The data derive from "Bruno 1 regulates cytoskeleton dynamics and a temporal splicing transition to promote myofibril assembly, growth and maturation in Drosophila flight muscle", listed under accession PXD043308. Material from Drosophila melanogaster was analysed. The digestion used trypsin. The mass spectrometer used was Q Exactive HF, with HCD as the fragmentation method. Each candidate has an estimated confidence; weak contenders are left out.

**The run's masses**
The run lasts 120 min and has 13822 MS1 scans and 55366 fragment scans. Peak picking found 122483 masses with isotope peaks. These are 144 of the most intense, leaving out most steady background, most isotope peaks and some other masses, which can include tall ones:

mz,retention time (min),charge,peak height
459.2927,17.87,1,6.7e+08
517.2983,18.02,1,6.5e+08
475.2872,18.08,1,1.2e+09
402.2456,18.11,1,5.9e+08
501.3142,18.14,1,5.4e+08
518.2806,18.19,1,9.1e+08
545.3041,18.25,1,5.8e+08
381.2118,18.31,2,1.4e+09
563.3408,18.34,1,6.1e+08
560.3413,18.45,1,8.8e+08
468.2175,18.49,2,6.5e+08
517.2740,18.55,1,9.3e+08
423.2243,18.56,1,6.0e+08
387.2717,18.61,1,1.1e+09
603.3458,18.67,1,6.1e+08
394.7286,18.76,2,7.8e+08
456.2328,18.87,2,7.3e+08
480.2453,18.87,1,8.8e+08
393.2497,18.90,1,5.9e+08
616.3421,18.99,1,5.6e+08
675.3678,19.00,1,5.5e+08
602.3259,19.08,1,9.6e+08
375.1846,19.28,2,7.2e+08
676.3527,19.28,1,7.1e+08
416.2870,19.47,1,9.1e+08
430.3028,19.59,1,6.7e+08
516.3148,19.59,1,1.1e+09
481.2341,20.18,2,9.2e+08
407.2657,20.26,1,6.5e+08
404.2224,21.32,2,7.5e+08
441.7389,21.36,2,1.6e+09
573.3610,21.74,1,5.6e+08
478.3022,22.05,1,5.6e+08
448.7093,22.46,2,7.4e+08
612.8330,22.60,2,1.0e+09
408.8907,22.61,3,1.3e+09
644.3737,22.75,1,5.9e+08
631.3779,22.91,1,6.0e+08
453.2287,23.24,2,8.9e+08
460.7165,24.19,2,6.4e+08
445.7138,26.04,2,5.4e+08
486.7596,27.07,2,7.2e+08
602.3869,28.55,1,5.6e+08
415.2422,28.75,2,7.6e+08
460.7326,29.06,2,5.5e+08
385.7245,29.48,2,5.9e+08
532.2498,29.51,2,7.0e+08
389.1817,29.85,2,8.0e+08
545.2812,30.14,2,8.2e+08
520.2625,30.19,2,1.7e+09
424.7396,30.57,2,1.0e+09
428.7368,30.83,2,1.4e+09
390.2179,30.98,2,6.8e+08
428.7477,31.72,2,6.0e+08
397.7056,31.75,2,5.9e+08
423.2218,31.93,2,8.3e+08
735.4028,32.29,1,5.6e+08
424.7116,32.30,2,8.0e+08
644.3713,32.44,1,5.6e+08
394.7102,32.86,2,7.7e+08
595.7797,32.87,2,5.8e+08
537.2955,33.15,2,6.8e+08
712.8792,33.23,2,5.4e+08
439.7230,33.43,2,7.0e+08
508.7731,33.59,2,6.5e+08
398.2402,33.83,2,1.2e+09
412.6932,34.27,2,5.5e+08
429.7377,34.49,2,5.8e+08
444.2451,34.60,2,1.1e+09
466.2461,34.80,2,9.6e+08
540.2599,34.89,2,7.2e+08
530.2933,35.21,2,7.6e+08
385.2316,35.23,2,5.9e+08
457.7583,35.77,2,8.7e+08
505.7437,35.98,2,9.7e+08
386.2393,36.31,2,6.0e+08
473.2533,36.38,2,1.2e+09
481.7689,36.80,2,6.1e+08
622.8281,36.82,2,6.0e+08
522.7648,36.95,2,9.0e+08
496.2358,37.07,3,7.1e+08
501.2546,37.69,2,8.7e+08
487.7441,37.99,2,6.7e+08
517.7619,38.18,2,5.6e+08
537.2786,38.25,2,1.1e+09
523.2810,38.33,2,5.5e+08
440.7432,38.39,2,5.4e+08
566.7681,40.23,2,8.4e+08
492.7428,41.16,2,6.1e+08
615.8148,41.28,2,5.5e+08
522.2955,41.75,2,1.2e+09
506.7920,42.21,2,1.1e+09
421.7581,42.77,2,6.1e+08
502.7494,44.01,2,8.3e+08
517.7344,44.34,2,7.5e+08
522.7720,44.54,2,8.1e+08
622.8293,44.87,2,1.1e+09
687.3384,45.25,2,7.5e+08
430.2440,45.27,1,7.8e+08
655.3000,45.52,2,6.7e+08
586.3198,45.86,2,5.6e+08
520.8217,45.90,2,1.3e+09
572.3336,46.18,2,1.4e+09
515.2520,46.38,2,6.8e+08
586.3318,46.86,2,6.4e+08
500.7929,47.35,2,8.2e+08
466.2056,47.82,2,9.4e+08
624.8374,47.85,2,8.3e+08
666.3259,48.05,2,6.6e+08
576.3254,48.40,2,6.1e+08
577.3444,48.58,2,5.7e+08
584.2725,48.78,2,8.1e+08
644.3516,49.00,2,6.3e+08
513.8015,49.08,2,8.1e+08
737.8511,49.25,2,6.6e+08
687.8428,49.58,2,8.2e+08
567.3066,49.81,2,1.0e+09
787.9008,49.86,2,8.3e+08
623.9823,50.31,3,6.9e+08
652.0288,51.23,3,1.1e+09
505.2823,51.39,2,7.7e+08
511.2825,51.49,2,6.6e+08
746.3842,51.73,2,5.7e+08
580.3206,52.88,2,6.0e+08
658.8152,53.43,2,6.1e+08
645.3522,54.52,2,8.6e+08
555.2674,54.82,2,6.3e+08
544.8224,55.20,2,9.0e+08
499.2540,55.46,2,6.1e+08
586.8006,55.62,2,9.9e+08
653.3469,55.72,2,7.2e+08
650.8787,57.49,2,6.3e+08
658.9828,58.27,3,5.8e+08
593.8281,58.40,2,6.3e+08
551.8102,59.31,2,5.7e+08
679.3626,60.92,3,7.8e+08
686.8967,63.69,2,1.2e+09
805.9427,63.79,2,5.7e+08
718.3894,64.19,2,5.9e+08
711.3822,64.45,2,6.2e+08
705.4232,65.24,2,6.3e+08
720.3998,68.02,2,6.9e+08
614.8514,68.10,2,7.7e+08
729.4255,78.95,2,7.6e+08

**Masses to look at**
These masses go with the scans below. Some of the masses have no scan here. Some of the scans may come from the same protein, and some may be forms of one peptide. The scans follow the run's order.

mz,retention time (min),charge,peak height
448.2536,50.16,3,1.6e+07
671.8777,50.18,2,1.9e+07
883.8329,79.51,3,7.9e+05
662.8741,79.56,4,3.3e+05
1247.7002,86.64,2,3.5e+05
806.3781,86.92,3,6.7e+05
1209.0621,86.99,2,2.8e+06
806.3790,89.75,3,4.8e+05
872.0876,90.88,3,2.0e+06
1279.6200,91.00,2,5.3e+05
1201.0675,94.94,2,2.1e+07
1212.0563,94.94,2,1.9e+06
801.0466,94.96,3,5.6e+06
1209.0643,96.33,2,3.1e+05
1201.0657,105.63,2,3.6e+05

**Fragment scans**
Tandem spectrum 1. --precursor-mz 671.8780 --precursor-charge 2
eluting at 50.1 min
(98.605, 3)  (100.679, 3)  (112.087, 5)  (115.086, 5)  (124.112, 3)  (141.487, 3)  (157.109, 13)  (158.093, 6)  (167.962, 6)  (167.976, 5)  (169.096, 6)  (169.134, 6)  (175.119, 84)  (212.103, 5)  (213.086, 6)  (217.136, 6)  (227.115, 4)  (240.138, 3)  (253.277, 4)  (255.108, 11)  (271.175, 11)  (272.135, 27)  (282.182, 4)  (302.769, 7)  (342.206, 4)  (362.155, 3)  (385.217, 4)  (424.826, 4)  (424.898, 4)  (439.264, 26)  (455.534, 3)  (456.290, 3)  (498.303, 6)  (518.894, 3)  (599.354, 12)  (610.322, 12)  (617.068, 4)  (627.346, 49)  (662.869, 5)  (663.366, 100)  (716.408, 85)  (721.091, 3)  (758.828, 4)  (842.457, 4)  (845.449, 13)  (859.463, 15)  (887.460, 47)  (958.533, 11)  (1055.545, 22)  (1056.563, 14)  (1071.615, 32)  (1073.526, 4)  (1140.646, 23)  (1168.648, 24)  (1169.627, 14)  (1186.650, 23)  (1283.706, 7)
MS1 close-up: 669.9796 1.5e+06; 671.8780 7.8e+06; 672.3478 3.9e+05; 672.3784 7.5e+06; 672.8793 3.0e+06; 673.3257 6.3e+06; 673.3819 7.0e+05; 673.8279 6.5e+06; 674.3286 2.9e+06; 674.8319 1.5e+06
Annotated peaks:
y1	175.119
y4	456.290
y6	716.408
y7	845.449
y8	958.533
y9	1071.615
y10	1186.650
b2	272.135
b3	385.217
b4	498.303
b5	627.346
b7	887.460
b9	1055.545
b10	1168.648
y1-H2O	157.109
y1-NH3	158.093
y2-NH3	271.175
y4-NH3	439.264
y10-NH3	1169.627
b2-NH3	255.108
b5-NH3	610.322
a5	599.354
a7	859.463
a10	1140.646
precursor-H2O^2+	662.869
precursor-NH3^2+	663.366
int PA	169.096
int PAL	282.182
immonium R-NH3	112.087
Putative peptide: RDLLEPYPALR [99%]
Source protein: Glutathione S-transferase S1 (GstS1, P41043)

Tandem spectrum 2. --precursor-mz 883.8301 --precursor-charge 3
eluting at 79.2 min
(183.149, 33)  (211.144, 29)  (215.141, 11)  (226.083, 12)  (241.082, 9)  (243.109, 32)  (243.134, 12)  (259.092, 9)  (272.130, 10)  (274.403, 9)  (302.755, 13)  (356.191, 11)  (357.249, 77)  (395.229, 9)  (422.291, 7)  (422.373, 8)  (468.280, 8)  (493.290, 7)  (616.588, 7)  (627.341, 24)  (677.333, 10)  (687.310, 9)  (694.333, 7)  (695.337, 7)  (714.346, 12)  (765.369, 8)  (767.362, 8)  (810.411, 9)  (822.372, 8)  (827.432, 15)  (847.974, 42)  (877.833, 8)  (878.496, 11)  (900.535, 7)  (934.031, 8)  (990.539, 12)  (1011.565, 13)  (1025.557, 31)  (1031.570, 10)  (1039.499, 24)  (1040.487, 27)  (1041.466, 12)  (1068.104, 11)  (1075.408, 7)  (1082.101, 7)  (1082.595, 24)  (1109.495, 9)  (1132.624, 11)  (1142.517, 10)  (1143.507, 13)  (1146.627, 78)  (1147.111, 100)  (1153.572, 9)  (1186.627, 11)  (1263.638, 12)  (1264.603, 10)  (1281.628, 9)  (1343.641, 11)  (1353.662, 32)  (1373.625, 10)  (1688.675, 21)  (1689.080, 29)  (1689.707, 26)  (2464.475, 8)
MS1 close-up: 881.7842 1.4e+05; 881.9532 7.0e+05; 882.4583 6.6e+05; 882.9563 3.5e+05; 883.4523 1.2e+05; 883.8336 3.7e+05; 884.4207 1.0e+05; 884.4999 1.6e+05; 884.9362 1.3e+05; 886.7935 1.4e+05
Annotated peaks:
y3	357.249
y19^2+	1011.565
y21^2+	1132.624
b2	272.130
b5	627.341
b15^2+	847.974
b19^2+	1025.557
b20^2+	1082.101
b21^2+	1146.627
y4-H2O	468.280
b22-NH3^2+	1186.627
precursor-NH3^3+	877.833
int AVNA	356.191
b20^2+ isotope	1082.595
Putative peptide: RDLLEPYPALRGVVDAVNALEPIK with an M+1 precursor [90%]
Source protein: Glutathione S-transferase S1 (GstS1, P41043)

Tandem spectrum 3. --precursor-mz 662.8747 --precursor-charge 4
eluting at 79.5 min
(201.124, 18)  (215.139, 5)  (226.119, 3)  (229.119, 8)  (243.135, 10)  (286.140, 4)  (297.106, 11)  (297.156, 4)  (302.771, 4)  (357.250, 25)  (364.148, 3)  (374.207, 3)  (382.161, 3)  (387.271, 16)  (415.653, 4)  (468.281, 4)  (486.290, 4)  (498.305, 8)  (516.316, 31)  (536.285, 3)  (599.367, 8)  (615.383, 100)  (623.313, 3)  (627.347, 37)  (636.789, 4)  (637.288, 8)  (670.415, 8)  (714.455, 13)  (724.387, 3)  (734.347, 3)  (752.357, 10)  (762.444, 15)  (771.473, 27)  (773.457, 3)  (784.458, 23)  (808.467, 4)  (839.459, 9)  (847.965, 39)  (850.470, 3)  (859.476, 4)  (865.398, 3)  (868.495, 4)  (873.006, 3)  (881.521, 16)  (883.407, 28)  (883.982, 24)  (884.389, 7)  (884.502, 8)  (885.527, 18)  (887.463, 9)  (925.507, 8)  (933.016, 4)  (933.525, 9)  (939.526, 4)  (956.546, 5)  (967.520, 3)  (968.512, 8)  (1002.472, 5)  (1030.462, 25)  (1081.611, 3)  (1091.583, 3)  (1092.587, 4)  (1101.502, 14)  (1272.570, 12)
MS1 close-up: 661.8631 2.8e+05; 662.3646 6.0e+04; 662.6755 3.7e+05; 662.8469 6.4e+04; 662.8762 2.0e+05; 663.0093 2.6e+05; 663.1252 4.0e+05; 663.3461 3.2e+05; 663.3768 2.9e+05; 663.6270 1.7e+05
Against scan 1, this peptide measures about 1305.73 Da heavier. Recurring here: that scan's b4, b5 and b7.
Annotated peaks:
y3	357.250
y4	486.290
y6	670.415
y7	784.458
y17^2+	881.521
b4	498.305
b5	627.347
b7	887.463
b15^2+	847.965
b17^2+	933.016
y4-H2O	468.281
y17-NH3^2+	873.006
b15-NH3^2+	839.459
Putative peptide: RDLLEPYPALRGVVDAVNALEPIK [90%]
Source protein: Glutathione S-transferase S1 (GstS1, P41043)
Likely co-fragmented peptide: DLGIHSEMFANGVVELVR/3 at m/z 662.68, with b2 229.119, b3 286.140, y3 387.271, y4 516.316, b5 536.285, y5 615.383, b6 623.313, y6 714.455, b7 752.357, y7 771.473, b9 1030.462, b10 1101.502, b12 1272.570

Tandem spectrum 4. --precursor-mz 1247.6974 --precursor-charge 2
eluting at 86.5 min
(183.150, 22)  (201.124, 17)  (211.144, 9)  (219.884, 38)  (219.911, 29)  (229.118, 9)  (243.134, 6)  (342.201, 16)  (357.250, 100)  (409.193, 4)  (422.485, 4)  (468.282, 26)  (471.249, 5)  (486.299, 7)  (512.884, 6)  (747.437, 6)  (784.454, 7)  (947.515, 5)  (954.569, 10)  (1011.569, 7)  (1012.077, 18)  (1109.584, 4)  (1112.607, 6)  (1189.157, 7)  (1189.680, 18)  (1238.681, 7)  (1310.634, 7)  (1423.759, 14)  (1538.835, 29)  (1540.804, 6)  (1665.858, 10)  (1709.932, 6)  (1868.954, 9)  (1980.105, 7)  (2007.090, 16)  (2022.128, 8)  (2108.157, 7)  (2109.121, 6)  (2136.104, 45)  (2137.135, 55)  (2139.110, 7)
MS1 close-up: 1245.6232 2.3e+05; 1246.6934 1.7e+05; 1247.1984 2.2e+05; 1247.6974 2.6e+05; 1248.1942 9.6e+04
Annotated peaks:
y3	357.250
y4	486.299
y7	784.454
y9	954.569
y19	2022.128
y19^2+	1011.569
y22^2+	1189.157
b2	229.118
b3	342.201
b4	471.249
b14	1538.835
b18^2+	947.515
b19	2007.090
b20	2136.104
y4-H2O	468.282
a2	201.124
int PI-CO	183.150
int PI	211.144
int LE	243.134
y19^2+ isotope	1012.077
Putative peptide: DLLEPYPALRGVVDAVNALEPIK with an M+2 precursor [90%]
Source protein: Glutathione S-transferase S1 (GstS1, P41043)

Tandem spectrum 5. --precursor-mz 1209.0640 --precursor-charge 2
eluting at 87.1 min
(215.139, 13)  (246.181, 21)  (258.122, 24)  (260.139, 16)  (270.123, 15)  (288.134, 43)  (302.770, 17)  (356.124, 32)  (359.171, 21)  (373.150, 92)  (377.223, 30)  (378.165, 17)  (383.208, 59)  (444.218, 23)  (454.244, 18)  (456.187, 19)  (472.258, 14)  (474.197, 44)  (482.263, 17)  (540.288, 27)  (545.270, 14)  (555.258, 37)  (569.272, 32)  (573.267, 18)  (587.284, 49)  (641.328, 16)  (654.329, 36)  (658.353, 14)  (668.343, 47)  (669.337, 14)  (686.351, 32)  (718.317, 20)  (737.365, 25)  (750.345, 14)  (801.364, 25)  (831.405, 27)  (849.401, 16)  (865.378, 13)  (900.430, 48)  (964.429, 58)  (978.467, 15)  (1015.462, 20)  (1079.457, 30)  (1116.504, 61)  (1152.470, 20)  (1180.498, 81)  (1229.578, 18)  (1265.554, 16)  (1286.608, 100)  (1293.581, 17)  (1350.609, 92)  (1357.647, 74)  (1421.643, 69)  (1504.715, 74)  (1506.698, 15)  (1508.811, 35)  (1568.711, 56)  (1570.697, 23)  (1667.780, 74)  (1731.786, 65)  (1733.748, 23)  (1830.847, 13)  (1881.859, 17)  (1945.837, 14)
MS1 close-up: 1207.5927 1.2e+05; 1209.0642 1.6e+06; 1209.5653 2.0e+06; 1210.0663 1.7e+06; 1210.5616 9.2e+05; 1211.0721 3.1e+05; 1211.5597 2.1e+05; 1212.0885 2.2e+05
Annotated peaks:
y2	246.181
y3	377.223
y4	540.288
y5	654.329
y6	801.364
y7	964.429
y8	1079.457
y9	1180.498
y10	1293.581
y11	1350.609
y12	1421.643
y13	1568.711
y14	1731.786
y15	1830.847
b2	215.139
b4	472.258
b5	587.284
b6	686.351
y6-CH4SO	737.365
y7-CH4SO	900.430
y8-CH4SO	1015.462
y9-CH4SO	1116.504
y11-CH4SO	1286.608
y12-CH4SO	1357.647
y13-CH4SO	1504.715
y14-CH4SO	1667.780
b3-H2O	383.208
b4-H2O	454.244
b5-H2O	569.272
b6-H2O	668.343
b7-H2O	831.405
b8-H2O	978.467
a6	658.353
int WA	258.122
int TW-CO	260.139
int TW-H2O	270.123
int TW	288.134
int TWA	359.171
int WAD	373.150
int DVY	378.165
int TWAD	474.197
Putative peptide: LTWADVYFAGITDYM(+15.99)NYMVK [99%]
Source protein: Glutathione S-transferase S1 (GstS1, P41043)

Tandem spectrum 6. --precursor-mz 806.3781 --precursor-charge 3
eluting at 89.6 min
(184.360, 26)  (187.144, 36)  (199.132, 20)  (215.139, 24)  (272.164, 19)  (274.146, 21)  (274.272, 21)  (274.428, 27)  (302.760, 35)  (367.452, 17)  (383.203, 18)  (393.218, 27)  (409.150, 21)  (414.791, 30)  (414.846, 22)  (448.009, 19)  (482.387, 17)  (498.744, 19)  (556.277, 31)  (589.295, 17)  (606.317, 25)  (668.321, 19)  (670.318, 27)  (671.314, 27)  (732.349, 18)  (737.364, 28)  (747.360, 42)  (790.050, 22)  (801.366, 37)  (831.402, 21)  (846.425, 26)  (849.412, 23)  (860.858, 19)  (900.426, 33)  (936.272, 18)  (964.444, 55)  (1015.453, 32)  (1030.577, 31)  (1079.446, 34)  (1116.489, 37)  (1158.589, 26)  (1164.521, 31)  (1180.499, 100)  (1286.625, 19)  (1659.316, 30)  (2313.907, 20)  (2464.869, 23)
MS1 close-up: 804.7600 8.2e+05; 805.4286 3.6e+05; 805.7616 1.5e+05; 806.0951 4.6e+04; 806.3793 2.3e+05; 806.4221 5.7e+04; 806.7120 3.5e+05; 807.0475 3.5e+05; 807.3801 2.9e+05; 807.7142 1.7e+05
Same neutral mass as scan 5, at another charge, but 3 min later. A modification may sit on another residue here, which would move the fragments between the two sites. Recurring here: scan 5's b2, y6, y7, y8 and y9.
Annotated peaks:
y3	393.218
y4	556.277
y5	670.318
y6	801.366
y7	964.444
y8	1079.446
y9	1180.499
b2	215.139
b7	849.412
y6-CH4SO	737.364
y7-CH4SO	900.426
y8-CH4SO	1015.453
b3-H2O	383.203
b7-H2O	831.402
a2	187.144
Putative peptide: LTWADVYFAGITDYMNYM(+15.99)VK [90%]
Source protein: Glutathione S-transferase S1 (GstS1, P41043)

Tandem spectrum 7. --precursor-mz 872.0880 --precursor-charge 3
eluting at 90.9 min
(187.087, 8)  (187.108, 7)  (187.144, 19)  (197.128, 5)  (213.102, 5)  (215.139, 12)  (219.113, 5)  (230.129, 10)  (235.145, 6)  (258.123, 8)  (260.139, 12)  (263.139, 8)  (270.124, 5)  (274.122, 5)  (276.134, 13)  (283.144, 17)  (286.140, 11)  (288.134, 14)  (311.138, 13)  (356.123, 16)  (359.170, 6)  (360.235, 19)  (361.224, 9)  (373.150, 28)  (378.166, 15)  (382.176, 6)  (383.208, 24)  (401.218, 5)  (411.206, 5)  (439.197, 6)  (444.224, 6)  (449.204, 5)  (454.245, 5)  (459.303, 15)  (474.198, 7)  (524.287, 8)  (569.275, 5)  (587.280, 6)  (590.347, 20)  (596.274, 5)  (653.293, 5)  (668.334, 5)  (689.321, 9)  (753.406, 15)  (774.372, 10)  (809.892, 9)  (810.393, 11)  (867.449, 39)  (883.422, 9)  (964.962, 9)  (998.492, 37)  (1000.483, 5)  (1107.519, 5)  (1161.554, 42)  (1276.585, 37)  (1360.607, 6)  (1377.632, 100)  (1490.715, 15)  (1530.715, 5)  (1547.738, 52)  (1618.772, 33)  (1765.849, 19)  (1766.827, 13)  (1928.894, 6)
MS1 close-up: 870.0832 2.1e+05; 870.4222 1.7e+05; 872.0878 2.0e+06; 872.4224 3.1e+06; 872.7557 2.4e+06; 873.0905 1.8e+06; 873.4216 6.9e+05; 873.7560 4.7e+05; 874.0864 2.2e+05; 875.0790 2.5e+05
Against scan 5, this peptide measures about 197.13 Da heavier. The peaks in common include scan 5's b2 and b5. Shifted by that mass: that scan's y6 to 998.492 (y7 here), y7 to 1161.554 (y8 here), y8 to 1276.585 (y9 here), y9 to 1377.632 (y10 here), y10 to 1490.715 (y11 here).
Annotated peaks:
y2	360.235
y3	459.303
y4	590.347
y5	753.406
y6	867.449
y7	998.492
y8	1161.554
y9	1276.585
y10	1377.632
y10^2+	689.321
y11	1490.715
y12	1547.738
y12^2+	774.372
y13	1618.772
y13^2+	809.892
y14	1765.849
y14^2+	883.422
y15	1928.894
y15^2+	964.962
y18^2+	1107.519
b2	215.139
b3	401.218
b5	587.280
y10-NH3	1360.607
y12-NH3	1530.715
b2-H2O	197.128
b3-H2O	383.208
b4-H2O	454.245
b5-H2O	569.275
b6-H2O	668.334
a2	187.144
int FA	219.113
int WA-CO	230.129
int VY-CO	235.145
int WA	258.123
int TW-CO	260.139
int VY	263.139
int TW-H2O	270.124
int FAG	276.134
int YF-CO	283.144
int ADV	286.140
int TW	288.134
int YF	311.138
int TWA	359.170
int WAD	373.150
int DVY	378.166
int YFA	382.176
int YFAG	439.197
int ADVY	449.204
int TWAD	474.198
y13^2+ isotope	810.393
Putative peptide: LTWADVYFAGITDYMNYMVK(+57.02)R [75%] or anything else [25%]
Source protein: Glutathione S-transferase S1 (GstS1, P41043), if the peptide is right

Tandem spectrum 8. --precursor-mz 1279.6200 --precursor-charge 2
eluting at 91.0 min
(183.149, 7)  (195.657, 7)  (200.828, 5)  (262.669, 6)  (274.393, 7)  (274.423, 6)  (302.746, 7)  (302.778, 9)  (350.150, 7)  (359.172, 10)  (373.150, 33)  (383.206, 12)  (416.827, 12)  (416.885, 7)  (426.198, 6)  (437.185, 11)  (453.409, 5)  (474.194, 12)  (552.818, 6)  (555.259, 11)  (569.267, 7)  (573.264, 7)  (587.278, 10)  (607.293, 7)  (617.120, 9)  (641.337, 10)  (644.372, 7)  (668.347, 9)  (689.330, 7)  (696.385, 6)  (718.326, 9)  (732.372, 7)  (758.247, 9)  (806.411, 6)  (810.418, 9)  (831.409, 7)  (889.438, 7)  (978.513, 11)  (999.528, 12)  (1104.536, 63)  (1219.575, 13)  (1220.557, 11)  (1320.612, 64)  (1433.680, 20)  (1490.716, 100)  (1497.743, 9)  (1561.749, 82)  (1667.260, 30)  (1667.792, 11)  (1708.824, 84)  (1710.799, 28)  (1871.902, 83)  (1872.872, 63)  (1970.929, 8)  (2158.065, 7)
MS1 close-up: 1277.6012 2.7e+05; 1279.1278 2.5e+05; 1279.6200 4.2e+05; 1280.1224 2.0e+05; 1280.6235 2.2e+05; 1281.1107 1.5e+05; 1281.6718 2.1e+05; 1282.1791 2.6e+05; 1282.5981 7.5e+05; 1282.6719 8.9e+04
Annotated peaks:
y5	696.385
y6	810.418
y8	1104.536
y9	1219.575
y10	1320.612
y11	1433.680
y12	1490.716
y13	1561.749
y14	1708.824
y15	1871.902
y16	1970.929
b5	587.278
b3-H2O	383.206
b5-H2O	569.267
b6-H2O	668.347
b7-H2O	831.409
int TWA	359.172
int WAD	373.150
Putative peptide: LTWADVYFAGITDYMNYMVKR with an M+1 precursor [99%]
Source protein: Glutathione S-transferase S1 (GstS1, P41043)

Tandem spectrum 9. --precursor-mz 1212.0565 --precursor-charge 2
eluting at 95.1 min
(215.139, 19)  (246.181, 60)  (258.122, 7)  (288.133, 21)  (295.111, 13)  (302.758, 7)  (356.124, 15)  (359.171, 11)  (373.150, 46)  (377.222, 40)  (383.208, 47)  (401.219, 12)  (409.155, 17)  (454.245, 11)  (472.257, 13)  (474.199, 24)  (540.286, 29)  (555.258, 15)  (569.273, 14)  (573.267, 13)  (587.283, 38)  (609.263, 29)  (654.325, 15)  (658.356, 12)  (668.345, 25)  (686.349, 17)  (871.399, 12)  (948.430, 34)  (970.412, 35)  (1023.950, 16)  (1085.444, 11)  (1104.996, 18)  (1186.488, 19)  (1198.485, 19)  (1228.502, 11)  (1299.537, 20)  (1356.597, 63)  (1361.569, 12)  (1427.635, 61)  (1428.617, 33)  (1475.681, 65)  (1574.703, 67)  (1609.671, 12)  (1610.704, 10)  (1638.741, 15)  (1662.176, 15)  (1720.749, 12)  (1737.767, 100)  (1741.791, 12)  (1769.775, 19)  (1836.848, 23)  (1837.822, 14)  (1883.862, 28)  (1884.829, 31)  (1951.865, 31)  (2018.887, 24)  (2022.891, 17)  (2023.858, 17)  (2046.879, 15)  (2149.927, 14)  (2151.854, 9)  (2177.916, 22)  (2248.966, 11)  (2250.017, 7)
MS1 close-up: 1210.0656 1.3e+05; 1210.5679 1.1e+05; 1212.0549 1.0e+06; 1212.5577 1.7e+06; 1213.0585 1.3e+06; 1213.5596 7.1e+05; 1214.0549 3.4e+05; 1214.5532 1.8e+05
Annotated peaks: nothing assigned
Putative peptide: unidentified

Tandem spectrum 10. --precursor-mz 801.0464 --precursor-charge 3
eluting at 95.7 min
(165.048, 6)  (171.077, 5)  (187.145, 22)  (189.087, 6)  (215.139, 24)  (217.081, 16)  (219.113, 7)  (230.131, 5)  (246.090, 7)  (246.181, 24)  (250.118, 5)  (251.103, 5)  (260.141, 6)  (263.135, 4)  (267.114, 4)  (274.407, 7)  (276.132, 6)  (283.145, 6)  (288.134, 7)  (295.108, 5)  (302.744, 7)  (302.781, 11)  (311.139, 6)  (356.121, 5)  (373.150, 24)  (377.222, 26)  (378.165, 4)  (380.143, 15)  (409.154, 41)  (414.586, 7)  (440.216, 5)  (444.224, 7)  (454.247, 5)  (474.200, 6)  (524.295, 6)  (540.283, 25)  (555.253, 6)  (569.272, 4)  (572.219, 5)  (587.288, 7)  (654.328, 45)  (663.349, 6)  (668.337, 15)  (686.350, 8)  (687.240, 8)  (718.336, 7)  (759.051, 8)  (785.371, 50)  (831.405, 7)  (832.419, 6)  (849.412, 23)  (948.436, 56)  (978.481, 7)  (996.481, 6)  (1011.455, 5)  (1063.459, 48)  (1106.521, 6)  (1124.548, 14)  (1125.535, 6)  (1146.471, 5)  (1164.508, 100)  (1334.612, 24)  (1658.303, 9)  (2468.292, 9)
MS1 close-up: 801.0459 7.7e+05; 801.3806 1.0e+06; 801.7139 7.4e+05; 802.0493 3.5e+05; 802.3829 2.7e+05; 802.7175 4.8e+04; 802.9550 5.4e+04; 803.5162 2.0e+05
Relative to scan 6, this peptide measures about 16.00 Da lighter. Recurring here: scan 6's b2 and b7. Shifted by that mass: scan 6's y3 to 377.222, y4 to 540.283, y5 to 654.328, y6 to 785.371, y7 to 948.436.
Annotated peaks:
y2	246.181
y3	377.222
y4	540.283
y5	654.328
y6	785.371
y7	948.436
y8	1063.459
y9	1164.508
y11	1334.612
b2	215.139
b5	587.288
b6	686.350
b7	849.412
b8	996.481
b10	1124.548
b4-H2O	454.247
b5-H2O	569.272
b6-H2O	668.337
b7-H2O	831.405
b8-H2O	978.481
b10-H2O	1106.521
a2	187.145
int TD-CO	189.087
int TD	217.081
int FA	219.113
int MN	246.090
int TW-CO	260.141
int FAG	276.132
int YF-CO	283.145
int TW	288.134
int YF	311.139
int WAD	373.150
int DVY	378.165
int TDY	380.143
int YMN	409.154
int TWAD	474.200
int YMNY	572.219
Putative peptide: LTWADVYFAGITDYMNYMVK [99%]
Source protein: Glutathione S-transferase S1 (GstS1, P41043)

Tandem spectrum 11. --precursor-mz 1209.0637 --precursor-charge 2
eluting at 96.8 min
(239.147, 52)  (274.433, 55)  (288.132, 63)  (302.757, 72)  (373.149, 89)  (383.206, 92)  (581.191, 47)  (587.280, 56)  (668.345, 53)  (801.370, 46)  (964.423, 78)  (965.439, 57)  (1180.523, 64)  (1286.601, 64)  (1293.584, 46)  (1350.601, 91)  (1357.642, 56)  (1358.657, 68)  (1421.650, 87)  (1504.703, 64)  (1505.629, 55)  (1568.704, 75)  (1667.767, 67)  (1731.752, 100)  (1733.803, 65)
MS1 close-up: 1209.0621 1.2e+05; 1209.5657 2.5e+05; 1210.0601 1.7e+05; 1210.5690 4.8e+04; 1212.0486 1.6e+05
The same precursor as scan 5, but 10 min later. A modification may sit on another residue here, which would move the fragments between the two sites. Shared peaks include scan 5's b5, y6, y7, y10, y11, y12, y13 and y14.
Annotated peaks:
y6	801.370
y7	964.423
y10	1293.584
y11	1350.601
y12	1421.650
y13	1568.704
y14	1731.752
b5	587.280
y11-CH4SO	1286.601
y12-CH4SO	1357.642
y13-CH4SO	1504.703
y14-CH4SO	1667.767
b3-H2O	383.206
b6-H2O	668.345
int TW	288.132
int WAD	373.149
y12-CH4SO isotope	1358.657
Putative peptide: LTWADVYFAGITDYMNYM(+15.99)VK [65%] or LTWADVYFAGITDYM(+15.99)NYMVK [25%]
Source protein: Glutathione S-transferase S1 (GstS1, P41043)

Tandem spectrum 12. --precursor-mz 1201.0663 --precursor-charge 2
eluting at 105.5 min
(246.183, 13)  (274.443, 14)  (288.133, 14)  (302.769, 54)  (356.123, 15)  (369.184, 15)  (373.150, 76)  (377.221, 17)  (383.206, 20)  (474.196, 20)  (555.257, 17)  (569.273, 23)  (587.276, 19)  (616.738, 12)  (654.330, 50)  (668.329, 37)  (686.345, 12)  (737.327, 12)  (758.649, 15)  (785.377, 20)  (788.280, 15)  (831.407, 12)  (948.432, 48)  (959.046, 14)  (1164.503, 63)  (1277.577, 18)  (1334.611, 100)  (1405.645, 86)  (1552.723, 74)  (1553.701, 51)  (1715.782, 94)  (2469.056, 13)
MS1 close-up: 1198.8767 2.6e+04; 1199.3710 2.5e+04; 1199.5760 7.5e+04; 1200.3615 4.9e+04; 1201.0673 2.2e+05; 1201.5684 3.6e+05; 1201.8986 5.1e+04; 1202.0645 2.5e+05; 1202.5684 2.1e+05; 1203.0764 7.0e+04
The same neutral mass as scan 10, in a different charge state, but 10 min later. Recurring here: scan 10's b6, y2, y3, y5, y6, y7, y9 and y11.
Annotated peaks:
y2	246.183
y3	377.221
y5	654.330
y6	785.377
y7	948.432
y9	1164.503
y10	1277.577
y11	1334.611
y12	1405.645
y13	1552.723
y14	1715.782
b5	587.276
b6	686.345
b3-H2O	383.206
b5-H2O	569.273
b6-H2O	668.329
b7-H2O	831.407
int TW	288.133
int WAD	373.150
int TWAD	474.196
Putative peptide: LTWADVYFAGITDYMNYMVK [99%]
Source protein: Glutathione S-transferase S1 (GstS1, P41043)

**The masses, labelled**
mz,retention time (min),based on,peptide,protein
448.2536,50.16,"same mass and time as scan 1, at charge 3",RDLLEPYPALR,GstS1
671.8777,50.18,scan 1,RDLLEPYPALR,GstS1
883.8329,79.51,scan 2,RDLLEPYPALRGVVDAVNALEPIK with an M+1 precursor,GstS1
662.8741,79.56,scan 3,RDLLEPYPALRGVVDAVNALEPIK,GstS1
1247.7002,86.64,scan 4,DLLEPYPALRGVVDAVNALEPIK with an M+2 precursor,GstS1
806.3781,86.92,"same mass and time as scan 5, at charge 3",LTWADVYFAGITDYM(+15.99)NYMVK,GstS1
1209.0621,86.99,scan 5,LTWADVYFAGITDYM(+15.99)NYMVK,GstS1
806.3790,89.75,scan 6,LTWADVYFAGITDYMNYM(+15.99)VK,GstS1
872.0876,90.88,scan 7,LTWADVYFAGITDYMNYMVK(+57.02)R (uncertain),"GstS1, if the peptide is right"
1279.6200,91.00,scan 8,LTWADVYFAGITDYMNYMVKR with an M+1 precursor,GstS1
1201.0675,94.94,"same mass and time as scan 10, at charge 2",LTWADVYFAGITDYMNYMVK,GstS1
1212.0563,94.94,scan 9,not assigned,-
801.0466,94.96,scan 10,LTWADVYFAGITDYMNYMVK,GstS1
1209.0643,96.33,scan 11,LTWADVYFAGITDYMNYM(+15.99)VK (site uncertain),GstS1
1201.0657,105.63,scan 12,LTWADVYFAGITDYMNYMVK,GstS1

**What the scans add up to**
- Scans 1, 2, 3, 4, 5, 6, 8, 10, 11 and 12: 5 peptides of Glutathione S-transferase S1 (GstS1, P41043). These scans cover residues 195-238 of its 249 residues. Scan 7 may belong here too.